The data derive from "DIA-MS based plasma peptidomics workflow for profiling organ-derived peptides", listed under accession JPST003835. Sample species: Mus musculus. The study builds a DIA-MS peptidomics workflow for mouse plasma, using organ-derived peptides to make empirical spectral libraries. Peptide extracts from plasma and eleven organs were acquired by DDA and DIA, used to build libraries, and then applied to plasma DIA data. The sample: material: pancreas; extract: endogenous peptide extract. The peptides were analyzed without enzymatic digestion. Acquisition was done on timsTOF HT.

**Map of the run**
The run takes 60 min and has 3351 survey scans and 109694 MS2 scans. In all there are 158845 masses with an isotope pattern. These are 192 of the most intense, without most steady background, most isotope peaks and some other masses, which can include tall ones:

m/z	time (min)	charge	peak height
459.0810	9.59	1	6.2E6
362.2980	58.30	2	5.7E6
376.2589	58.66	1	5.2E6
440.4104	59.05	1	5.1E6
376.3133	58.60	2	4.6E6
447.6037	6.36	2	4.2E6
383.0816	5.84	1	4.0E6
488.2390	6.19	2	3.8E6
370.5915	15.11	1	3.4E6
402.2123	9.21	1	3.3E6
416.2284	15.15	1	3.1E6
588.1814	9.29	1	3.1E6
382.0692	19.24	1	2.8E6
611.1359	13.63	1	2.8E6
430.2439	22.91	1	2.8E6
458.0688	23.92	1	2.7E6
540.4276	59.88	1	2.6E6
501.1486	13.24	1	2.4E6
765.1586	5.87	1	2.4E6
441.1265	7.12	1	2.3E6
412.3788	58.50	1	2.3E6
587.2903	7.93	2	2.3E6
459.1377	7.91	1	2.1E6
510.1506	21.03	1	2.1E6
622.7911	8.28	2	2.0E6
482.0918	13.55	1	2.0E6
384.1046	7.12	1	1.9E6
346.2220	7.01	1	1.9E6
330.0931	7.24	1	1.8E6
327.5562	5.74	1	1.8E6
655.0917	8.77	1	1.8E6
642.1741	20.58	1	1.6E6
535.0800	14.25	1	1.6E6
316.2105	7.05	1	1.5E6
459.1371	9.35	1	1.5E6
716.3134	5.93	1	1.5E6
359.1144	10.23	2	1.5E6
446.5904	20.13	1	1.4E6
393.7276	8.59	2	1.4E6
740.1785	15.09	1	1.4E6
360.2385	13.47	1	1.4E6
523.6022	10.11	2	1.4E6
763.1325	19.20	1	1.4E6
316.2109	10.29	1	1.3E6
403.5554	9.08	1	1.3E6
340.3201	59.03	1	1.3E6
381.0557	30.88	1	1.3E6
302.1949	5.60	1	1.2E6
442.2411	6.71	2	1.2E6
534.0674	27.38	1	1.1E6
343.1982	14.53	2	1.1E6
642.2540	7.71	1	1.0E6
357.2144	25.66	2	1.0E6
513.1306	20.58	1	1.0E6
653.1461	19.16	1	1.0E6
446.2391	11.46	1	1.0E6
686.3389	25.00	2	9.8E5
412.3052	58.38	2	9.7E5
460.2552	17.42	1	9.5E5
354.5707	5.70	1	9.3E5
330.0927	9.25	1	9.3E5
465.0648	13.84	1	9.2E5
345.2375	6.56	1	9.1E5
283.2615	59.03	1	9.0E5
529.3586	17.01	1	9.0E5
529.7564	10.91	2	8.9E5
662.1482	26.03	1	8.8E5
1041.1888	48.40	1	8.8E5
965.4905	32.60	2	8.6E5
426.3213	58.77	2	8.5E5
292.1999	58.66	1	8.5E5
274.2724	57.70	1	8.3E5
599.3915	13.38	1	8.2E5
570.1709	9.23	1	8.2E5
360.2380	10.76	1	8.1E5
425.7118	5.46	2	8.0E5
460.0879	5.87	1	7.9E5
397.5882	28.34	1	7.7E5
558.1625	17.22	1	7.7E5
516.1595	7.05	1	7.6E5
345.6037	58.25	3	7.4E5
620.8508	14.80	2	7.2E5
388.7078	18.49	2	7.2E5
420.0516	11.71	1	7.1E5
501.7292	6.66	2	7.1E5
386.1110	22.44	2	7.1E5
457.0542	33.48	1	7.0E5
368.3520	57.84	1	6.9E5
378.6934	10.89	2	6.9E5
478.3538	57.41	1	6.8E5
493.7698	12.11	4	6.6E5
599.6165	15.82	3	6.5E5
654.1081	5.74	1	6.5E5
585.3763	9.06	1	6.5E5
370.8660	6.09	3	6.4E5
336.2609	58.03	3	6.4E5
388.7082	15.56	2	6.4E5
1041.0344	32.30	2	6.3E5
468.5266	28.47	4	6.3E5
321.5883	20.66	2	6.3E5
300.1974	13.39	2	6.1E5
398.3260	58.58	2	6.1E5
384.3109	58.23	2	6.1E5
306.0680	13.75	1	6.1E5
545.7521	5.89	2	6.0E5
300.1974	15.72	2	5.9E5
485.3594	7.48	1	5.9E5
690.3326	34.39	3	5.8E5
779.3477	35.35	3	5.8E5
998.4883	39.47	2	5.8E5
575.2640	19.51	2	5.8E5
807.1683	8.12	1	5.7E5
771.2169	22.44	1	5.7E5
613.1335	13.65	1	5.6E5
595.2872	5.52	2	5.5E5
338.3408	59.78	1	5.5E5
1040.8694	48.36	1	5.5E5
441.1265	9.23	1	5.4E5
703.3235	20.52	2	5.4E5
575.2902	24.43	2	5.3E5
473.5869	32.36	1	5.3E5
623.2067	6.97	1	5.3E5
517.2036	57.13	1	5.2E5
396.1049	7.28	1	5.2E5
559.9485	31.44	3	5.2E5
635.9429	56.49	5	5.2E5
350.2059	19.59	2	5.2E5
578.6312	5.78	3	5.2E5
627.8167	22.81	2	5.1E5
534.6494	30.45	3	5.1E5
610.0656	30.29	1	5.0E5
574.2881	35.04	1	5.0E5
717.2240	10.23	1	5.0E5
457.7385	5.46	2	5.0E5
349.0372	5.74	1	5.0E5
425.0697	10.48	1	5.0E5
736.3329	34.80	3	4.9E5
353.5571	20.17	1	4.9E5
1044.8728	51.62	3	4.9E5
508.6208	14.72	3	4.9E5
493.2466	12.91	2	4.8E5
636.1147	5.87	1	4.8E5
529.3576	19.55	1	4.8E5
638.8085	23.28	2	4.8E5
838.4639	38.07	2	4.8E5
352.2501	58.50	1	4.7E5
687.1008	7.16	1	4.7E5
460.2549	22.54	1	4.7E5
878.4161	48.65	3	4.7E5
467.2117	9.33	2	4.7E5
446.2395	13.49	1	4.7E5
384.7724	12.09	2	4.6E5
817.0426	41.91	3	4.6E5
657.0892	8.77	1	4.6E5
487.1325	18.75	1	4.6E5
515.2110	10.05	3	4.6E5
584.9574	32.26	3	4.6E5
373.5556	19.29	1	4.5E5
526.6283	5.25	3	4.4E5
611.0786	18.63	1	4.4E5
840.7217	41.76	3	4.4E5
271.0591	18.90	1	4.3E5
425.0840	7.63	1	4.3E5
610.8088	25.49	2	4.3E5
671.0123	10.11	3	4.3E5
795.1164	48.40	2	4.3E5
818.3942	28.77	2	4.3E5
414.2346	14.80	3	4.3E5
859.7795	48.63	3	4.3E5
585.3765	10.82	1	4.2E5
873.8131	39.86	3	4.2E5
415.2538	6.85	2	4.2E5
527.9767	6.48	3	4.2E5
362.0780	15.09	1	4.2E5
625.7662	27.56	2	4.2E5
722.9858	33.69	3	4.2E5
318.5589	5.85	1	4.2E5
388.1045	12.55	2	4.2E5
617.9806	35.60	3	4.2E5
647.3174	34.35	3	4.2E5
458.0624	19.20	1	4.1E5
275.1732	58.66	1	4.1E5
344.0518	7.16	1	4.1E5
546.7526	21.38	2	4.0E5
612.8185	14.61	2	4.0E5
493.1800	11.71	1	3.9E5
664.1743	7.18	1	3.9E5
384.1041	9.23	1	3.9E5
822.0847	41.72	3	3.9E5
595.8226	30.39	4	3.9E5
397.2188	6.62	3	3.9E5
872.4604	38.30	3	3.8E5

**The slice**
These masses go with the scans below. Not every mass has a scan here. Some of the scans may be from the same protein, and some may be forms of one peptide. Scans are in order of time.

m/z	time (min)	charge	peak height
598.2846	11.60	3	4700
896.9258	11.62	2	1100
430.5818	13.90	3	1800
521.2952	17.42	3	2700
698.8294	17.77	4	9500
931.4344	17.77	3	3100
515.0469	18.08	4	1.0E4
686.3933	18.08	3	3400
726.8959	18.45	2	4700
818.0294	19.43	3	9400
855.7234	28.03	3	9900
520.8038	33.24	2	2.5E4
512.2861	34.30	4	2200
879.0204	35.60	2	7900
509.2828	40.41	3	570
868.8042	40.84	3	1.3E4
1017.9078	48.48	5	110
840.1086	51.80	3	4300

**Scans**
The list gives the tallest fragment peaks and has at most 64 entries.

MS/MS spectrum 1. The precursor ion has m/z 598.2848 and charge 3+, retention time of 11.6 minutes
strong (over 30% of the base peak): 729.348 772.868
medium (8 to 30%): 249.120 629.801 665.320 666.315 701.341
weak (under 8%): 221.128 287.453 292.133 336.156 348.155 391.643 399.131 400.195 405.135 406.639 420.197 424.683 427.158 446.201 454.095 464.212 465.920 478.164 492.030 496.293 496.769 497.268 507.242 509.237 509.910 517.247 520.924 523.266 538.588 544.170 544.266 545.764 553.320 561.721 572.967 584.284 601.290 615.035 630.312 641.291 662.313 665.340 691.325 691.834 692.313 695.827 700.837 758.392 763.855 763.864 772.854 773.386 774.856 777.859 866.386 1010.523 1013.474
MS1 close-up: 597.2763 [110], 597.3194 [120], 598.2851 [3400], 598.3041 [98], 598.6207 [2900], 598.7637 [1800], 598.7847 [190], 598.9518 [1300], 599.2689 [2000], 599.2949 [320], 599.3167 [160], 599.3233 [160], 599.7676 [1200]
Likeliest peptide: TFSGAAGGNGAGSTRYRY, 90%
Identified fragments:
221.128  a2+
249.120  b2+
336.156  b3+
446.201  b5-H2O+
464.212  b5+
507.242  y9-NH3++
517.247  b6-H2O+
601.290  y11++
629.801  y12++
665.320  y13++
691.834  y14-H2O++
700.837  y14++
729.348  y15++
758.392  y5+
763.855  y16-H2O++
772.868  y16++
1013.474  y9-NH3+

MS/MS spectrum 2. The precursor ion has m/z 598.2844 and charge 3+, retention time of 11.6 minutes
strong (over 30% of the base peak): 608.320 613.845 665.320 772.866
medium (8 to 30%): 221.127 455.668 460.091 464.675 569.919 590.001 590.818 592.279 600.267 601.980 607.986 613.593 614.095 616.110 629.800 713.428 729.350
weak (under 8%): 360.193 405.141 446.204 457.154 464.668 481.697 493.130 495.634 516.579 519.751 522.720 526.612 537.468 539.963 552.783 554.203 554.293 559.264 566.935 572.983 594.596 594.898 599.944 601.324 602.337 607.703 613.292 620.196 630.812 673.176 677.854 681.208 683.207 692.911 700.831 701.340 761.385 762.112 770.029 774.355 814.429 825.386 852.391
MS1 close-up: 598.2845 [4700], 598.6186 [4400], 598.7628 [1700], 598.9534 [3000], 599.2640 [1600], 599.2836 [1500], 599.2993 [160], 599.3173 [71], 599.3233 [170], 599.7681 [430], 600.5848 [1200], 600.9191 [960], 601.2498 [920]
Same precursor as scan 1 and at about the same time. The peaks in common include scan 1's y12++, y13++, y15++ and y16++.
Likeliest peptide: TFSGAAGGNGAGSTRYRY, 90%
Identified fragments:
221.127  a2+
446.204  b5-H2O+
592.279  b7+
629.800  y12++
665.320  y13++
729.350  y15++
772.866  y16++

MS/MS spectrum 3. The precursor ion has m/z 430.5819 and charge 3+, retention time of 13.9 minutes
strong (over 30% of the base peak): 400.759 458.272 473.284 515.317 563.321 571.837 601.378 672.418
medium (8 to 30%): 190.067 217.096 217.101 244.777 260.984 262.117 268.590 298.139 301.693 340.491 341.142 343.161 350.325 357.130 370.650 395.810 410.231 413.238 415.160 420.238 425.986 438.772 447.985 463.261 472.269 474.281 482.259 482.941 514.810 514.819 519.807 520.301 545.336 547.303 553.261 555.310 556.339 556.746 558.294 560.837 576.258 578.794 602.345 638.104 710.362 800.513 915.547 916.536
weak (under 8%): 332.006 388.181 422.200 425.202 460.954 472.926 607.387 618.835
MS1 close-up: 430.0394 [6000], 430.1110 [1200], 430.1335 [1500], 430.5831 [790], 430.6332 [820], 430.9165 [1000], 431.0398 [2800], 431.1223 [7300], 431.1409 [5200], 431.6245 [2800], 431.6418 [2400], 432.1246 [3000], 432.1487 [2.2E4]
Likeliest peptide: FNIDKAKNLRA, 99%
Identified fragments:
262.117  b2+
343.161  internal NID
400.759  y7++
458.272  y8++
473.284  y4+
514.810  y9++
563.321  y10-NH3++
571.837  y10++
601.378  y5+
672.418  y6+
800.513  y7+
915.547  y8+

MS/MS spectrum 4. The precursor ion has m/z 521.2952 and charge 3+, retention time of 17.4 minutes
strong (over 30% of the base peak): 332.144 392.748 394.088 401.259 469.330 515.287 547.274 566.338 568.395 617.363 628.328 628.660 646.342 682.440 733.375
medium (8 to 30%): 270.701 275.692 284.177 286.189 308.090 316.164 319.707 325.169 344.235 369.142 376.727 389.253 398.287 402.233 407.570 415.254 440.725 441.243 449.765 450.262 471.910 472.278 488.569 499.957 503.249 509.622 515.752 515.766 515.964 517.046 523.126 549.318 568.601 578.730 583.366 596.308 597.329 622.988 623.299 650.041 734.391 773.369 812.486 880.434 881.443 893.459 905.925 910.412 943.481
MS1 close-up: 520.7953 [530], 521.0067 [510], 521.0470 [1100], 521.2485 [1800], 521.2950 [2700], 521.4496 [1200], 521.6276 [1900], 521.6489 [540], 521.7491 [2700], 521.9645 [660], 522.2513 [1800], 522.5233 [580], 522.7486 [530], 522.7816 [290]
Likeliest peptide: RKLAVNFSVSKPSE, 99%
Identified fragments:
275.692  b5-H2O++
332.144  y3+
398.287  b3+
402.233  internal SVSK
415.254  b7++
440.725  y8++
449.765  b8-H2O++
450.262  b8-NH3++
469.330  b4+
515.287  prec-H2O+++
547.274  y5+
568.395  b5+
628.328  y6-H2O+
646.342  y6+
682.440  b6+
733.375  y7+
812.486  b7-NH3+
880.434  y8+

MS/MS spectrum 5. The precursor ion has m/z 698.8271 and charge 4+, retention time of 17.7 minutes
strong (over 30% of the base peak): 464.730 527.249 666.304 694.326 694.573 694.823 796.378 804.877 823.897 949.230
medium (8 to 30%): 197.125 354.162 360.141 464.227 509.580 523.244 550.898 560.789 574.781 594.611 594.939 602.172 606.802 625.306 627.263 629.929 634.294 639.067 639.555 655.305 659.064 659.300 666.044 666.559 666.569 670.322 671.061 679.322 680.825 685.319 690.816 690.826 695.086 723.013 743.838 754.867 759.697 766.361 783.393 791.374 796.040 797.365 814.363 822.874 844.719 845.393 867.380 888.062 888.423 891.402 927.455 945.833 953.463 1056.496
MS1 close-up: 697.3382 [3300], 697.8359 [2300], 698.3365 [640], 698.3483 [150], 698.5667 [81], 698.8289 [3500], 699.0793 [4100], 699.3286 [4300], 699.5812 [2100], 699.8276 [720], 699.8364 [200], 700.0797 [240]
Likeliest peptide: [Gln->pyro-Glu]-QEEKELGTLHTEETQEGSQKHEEL, 90%
Identified fragments:
360.141  internal TEE
464.227  y8++
527.249  y4+
574.781  b10++
594.611  y15+++
625.306  b11++
627.263  b5+
634.294  y11-H2O++
680.825  b12-H2O++
694.326  prec-H2O++++
694.573  prec-NH3++++
694.823  prec-NH3++++ isotope
766.361  y6-NH3+
783.393  y6+
797.365  b7+
804.877  b14++
814.363  y14-NH3++
822.874  y14++
844.719  b22+++
891.402  y15++
927.455  y8+
1056.496  y9+

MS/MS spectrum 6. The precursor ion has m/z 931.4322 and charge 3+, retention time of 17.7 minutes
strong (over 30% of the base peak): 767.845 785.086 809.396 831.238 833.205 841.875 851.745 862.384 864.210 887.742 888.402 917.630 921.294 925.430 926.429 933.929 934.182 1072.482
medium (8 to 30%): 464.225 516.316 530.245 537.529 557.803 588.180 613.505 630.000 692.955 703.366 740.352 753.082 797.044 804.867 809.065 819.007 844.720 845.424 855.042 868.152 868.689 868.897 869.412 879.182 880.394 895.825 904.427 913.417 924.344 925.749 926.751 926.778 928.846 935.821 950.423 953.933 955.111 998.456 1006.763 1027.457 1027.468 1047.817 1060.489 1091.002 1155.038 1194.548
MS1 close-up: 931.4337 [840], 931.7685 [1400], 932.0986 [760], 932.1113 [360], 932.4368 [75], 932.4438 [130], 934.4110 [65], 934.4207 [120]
Likeliest peptide: [Gln->pyro-Glu]-QEEKELGTLHTEETQEGSQKHEEL, 60%
Identified fragments:
464.225  y8++
740.352  b6+
804.867  b14++
868.897  b15++
880.394  b8-H2O+
925.430  prec-H2O+++
925.749  prec-NH3+++
998.456  y17++

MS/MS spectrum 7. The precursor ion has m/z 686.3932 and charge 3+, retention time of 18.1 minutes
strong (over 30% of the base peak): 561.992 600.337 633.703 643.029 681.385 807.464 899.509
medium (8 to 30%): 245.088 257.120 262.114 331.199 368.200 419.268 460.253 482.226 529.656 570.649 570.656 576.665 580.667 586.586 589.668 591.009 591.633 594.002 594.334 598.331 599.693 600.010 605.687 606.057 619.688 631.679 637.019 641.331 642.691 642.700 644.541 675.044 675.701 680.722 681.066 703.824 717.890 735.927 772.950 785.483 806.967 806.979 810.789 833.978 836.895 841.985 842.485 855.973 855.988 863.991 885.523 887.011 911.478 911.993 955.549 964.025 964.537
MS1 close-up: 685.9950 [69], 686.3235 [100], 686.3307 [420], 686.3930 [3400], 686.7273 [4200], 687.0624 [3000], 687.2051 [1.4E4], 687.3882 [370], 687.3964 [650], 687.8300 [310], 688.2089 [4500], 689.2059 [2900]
Against scan 3, the neutral mass is about 767.43 Da heavier. The peaks in common include scan 3's b2+. Shifted by that mass, divided by the ion's charge: that scan's y8++ to 841.985 (y16++ here), y10++ to 955.549 (y18++ here).
Likeliest peptide: FNIDKAKNLRAKAAANAQL, 90%
Identified fragments:
245.088  b2-NH3+
262.114  b2+
331.199  y3+
641.331  y7-NH3+
680.722  prec-NH3+++
735.927  b13++
806.967  b15++
807.464  b15++ isotope
841.985  y16++
842.485  y16++ isotope
863.991  b16++
899.509  b17++
955.549  y18++

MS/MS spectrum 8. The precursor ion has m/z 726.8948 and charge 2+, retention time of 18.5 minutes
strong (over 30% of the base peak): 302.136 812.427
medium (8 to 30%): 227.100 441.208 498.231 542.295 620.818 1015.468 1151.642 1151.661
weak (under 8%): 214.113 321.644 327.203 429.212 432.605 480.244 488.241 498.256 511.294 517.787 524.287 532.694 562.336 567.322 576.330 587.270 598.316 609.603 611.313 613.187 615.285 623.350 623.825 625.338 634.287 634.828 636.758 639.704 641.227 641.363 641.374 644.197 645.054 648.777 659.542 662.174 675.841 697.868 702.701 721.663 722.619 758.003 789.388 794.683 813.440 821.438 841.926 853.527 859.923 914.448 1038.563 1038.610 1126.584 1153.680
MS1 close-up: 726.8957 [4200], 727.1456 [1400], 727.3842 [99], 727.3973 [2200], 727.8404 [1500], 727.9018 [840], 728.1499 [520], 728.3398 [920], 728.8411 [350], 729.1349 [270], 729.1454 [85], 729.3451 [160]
Likeliest peptide: IVNTNVPRASVPEG, 90%
Identified fragments:
302.136  y3+
327.203  b3+
488.241  y5+
517.787  b10-H2O++
524.287  b5-H2O+
542.295  b5+
567.322  b11-H2O++
576.330  b11++
620.818  y12++
623.350  b6-H2O+
641.363  b6+
812.427  y8+
1126.584  y11+
1151.661  b11+
Likely also present: GKDQNDWIGPPNN (2+, m/z 727.84): b4+ 429.212, y4+ 441.208, y5+ 498.231, y6+ 611.313

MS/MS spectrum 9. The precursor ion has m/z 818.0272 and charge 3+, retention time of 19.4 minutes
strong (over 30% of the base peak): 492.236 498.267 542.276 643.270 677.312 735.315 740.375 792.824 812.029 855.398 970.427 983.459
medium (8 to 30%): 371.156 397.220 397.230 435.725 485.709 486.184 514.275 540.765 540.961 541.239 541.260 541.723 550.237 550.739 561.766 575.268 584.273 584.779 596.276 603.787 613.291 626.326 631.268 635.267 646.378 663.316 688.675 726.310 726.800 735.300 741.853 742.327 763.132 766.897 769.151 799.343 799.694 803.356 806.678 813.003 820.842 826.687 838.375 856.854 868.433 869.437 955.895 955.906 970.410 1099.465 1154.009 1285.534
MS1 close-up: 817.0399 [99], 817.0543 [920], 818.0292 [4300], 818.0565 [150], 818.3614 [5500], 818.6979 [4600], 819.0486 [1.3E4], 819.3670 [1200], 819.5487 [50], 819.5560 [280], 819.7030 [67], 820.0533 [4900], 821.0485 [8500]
Likeliest peptide: SFGHLPTQDPSGEEDDNQTHLQ, 99%
Identified fragments:
371.156  internal PSGE
397.220  y3+
485.709  y8++
492.236  b9++
498.267  y4+
514.275  a5+
540.765  b10++
541.239  y9-H2O++
541.723  y9-NH3++
542.276  b5+
550.237  y9++
550.739  y9++ isotope
575.268  b11-H2O++
584.273  b11++
584.779  b11++ isotope
603.787  b12-H2O++
626.326  y5+
643.270  y11++
677.312  b13++
726.310  y13-H2O++
726.800  y13-NH3++
735.315  y13++
740.375  b7+
792.824  y14++
799.343  b15++
812.029  prec-H2O+++
838.375  y7-NH3+
855.398  y7+
856.854  b16++
868.433  b8+
955.906  y17++
970.427  y8+
983.459  b9+
1099.465  y9+
1285.534  y11+

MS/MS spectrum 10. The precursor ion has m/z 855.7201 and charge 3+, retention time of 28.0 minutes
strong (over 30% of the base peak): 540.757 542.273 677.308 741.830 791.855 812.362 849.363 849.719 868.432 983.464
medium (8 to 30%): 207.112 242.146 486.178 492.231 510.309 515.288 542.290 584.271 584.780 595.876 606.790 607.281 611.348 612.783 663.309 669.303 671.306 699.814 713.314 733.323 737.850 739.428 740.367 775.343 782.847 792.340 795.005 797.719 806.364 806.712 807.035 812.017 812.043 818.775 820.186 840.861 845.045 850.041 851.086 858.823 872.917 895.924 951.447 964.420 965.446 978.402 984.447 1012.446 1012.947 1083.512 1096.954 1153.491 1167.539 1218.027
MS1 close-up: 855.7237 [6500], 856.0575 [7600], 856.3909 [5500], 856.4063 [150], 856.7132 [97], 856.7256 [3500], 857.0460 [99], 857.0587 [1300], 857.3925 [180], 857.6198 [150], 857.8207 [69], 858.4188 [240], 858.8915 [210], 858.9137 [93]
Against scan 9, this peptide measures about 113.08 Da heavier. Recurring here: scan 9's b5+, b7+, b8+, b9+, b9++, b10++, b11++ and b13++. Moved by the same mass, divided by the ion's charge: that scan's y3+ to 510.309 (y4+ here), y4+ to 611.348 (y5+ here), y8+ to 1083.512 (y9+ here), y11++ to 699.814 (y12++ here), y13++ to 791.855 (y14++ here).
Likeliest peptide: SFGHLPTQDPSGEEDDNQTHLQI, 99%
Identified fragments:
207.112  a2+
492.231  b9++
510.309  y4+
540.757  b10++
542.273  b5+
584.271  b11++
611.348  y5+
612.783  b12++
671.306  y11++
677.308  b13++
699.814  y12++
733.323  b14-NH3++
740.367  b7+
741.830  b14++
782.847  y14-H2O++
791.855  y14++
840.861  y15-NH3++
849.363  y15++
849.719  prec-H2O+++
850.041  prec-NH3+++
868.432  b8+
951.447  y8-NH3+
965.446  b9-H2O+
983.464  b9+
1012.446  y18++
1012.947  y18++ isotope
1083.512  y9+
1096.954  b20++
1153.491  b21++
1167.539  b11+

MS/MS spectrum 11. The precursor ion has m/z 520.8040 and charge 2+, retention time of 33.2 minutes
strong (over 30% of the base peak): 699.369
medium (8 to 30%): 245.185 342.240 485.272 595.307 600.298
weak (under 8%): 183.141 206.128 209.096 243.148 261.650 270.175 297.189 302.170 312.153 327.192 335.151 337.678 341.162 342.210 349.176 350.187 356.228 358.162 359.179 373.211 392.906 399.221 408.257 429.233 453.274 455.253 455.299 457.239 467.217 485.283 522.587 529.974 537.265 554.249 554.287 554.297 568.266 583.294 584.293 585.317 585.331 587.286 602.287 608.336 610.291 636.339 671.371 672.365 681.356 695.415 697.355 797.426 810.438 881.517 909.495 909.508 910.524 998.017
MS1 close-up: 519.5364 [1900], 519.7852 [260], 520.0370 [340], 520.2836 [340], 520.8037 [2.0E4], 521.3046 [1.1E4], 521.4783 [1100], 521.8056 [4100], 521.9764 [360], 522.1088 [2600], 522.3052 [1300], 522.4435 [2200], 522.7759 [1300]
Likeliest peptide: NKLEDVPLL, 99%
Identified fragments:
243.148  b2+
245.185  y2+
312.153  internal DVP
342.240  y3+
350.187  b6++
356.228  b3+
358.162  internal LED
455.253  b8++
485.272  b4+
600.298  b5+
671.371  a6+
681.356  b6-H2O+
699.369  b6+
909.508  b8+

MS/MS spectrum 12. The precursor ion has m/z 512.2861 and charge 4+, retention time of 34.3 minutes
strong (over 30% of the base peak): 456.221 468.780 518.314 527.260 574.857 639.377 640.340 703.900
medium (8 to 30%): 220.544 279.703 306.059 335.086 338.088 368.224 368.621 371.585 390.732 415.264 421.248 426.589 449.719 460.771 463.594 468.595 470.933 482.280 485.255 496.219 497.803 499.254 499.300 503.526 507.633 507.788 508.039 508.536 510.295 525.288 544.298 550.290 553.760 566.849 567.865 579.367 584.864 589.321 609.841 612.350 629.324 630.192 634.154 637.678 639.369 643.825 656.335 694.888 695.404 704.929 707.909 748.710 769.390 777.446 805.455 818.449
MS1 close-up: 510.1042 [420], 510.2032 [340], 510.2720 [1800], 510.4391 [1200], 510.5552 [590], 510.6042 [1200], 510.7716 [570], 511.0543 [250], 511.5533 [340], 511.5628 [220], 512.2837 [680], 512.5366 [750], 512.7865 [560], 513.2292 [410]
Likeliest peptide: [Acetyl]-ADRAALEELVRLQGAHVR, 99%
Identified fragments:
390.732  y7++
426.589  y11+++
449.719  b8++
456.221  b4+
468.780  y8++
482.280  y4+
507.788  prec-H2O++++
508.039  prec-H2O++++ isotope
518.314  y9++
527.260  b5+
574.857  y10++
612.350  a6+
639.377  y11++
640.340  b6+
694.888  y12-H2O++
703.900  y12++
769.390  b7+
818.449  b15++

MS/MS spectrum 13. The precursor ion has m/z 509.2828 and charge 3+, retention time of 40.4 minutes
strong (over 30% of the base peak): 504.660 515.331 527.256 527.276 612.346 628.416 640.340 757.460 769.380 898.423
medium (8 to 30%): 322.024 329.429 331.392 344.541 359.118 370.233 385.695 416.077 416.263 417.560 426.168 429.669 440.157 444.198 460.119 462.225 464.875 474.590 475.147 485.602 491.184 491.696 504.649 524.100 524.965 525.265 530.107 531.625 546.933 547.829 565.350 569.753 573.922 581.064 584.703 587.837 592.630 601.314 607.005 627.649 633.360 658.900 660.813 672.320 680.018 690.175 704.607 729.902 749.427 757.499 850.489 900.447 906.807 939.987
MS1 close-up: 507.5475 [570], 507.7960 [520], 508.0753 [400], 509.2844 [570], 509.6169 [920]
Against scan 12, this peptide measures about 520.29 Da lighter. The peaks in common include that scan's b5+, b6+ and b7+.
Likeliest peptide: [Acetyl]-ADRAALEELVRLQ, 99%
Identified fragments:
370.233  y6-H2O++
416.263  y3+
515.331  y4+
527.256  b5+
612.346  a6+
628.416  y5+
640.340  b6+
757.460  y6+
769.380  b7+
898.423  b8+

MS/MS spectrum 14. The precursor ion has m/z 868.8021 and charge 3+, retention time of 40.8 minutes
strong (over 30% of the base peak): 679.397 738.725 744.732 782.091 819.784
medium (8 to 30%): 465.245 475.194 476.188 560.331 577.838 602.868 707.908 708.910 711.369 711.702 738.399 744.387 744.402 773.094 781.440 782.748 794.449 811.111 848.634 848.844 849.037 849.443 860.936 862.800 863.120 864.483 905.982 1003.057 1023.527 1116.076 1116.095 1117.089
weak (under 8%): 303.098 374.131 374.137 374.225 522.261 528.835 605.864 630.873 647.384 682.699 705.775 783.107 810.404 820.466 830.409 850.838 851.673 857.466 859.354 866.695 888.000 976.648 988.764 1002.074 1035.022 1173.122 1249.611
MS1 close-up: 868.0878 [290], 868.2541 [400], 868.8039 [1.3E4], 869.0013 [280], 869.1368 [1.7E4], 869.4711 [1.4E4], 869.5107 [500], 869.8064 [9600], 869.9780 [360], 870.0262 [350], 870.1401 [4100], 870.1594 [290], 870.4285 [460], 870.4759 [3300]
Likeliest peptide: [Acetyl]-MEATKQVVNFGPGPAKLPHSVLLE, 99%
Identified fragments:
303.098  b2+
374.137  b3+
374.225  y3+
465.245  b8++
475.194  b4+
522.261  b9++
560.331  y5+
630.873  y12++
679.397  y13++
707.908  y14++
781.440  y15++
794.449  y7+
830.409  b7+
849.443  b16++
862.800  prec-H2O+++
863.120  prec-NH3+++
888.000  y17++
905.982  b17++
1116.095  b21++

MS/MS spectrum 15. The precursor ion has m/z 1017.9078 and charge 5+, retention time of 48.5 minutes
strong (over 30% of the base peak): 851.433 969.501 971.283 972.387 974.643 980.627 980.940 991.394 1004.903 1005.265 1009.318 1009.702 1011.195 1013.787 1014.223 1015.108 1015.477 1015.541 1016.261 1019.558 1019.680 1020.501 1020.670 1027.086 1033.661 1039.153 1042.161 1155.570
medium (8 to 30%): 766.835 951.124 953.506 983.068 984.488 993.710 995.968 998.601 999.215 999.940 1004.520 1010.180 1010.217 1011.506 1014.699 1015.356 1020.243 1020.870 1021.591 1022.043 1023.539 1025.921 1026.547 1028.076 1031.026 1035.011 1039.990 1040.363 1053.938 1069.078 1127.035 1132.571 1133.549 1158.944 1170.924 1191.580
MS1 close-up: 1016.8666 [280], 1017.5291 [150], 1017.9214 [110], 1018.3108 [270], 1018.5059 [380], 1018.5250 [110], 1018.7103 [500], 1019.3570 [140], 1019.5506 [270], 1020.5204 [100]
Likeliest peptide: unidentified

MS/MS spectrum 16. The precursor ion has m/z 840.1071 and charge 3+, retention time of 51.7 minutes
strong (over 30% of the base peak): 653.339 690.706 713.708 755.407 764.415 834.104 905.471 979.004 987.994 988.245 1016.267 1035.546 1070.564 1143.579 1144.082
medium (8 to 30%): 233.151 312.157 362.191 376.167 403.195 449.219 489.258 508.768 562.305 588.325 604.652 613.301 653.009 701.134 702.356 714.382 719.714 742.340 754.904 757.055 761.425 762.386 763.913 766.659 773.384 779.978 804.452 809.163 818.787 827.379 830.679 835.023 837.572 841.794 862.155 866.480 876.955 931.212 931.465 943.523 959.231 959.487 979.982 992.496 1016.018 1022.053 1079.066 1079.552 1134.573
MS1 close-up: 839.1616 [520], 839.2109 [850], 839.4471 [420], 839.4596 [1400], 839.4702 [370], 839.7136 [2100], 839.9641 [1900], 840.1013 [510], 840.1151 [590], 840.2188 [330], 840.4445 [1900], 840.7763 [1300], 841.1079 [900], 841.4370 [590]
Likeliest peptide: PMFIVNTNVPRASVPEGFLSELT, 99%
Identified fragments:
233.151  y2+
362.191  y3+
376.167  b3+
449.219  y4+
489.258  b4+
562.305  y5+
588.325  b5+
702.356  b6+
714.382  b13++
754.904  b14-H2O++
755.407  b14-NH3++
763.913  b14++
834.104  prec-H2O+++
876.955  b16++
905.471  b17++
979.004  b18++
992.496  y9+
1035.546  b19++
1070.564  b20-NH3++
1079.066  b20++
1134.573  b21-H2O++
1143.579  b21++
1144.082  b21++ isotope

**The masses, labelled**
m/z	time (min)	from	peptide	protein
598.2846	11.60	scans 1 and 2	TFSGAAGGNGAGSTRYRY	Ucn3
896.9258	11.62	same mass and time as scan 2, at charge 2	TFSGAAGGNGAGSTRYRY	Ucn3
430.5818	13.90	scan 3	FNIDKAKNLRA	Ucn3
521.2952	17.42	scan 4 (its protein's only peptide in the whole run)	RKLAVNFSVSKPSE	Xrn1 (rests on one peptide)
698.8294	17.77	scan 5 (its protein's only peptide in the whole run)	[Gln->pyro-Glu]-QEEKELGTLHTEETQEGSQKHEEL	Uggt1 (rests on one peptide)
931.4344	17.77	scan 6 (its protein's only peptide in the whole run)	[Gln->pyro-Glu]-QEEKELGTLHTEETQEGSQKHEEL (uncertain)	Uggt1, if the peptide is right (rests on one peptide)
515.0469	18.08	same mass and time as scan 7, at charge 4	FNIDKAKNLRAKAAANAQL	Ucn3
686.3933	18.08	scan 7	FNIDKAKNLRAKAAANAQL	Ucn3
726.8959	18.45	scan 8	IVNTNVPRASVPEG	Mif
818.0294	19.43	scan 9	SFGHLPTQDPSGEEDDNQTHLQ	Ucn3
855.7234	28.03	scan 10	SFGHLPTQDPSGEEDDNQTHLQI	Ucn3
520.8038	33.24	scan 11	NKLEDVPLL	Ucn3
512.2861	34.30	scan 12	[Acetyl]-ADRAALEELVRLQGAHVR	Hars1
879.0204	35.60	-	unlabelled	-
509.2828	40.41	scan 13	[Acetyl]-ADRAALEELVRLQ	Hars1
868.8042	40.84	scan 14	[Acetyl]-MEATKQVVNFGPGPAKLPHSVLLE	Psat1
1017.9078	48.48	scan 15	unlabelled	-
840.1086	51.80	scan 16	PMFIVNTNVPRASVPEGFLSELT	Mif

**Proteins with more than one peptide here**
- Scans 1, 2, 3, 7, 9, 10 and 11: 6 peptides of Urocortin-3 (Ucn3, Q924A4). These scans cover residues 46-54, 58-80, 83-100 and 138-156 of its 164 residues.
- Scans 8 and 16: 2 peptides of Macrophage migration inhibitory factor (Mif, P34884). These scans cover residues 2-24 of its 115 residues.
- Scans 12 and 13: 2 peptides of Histidine--tRNA ligase, cytoplasmic (Hars1, Q61035). These scans cover residues 2-19 of its 509 residues.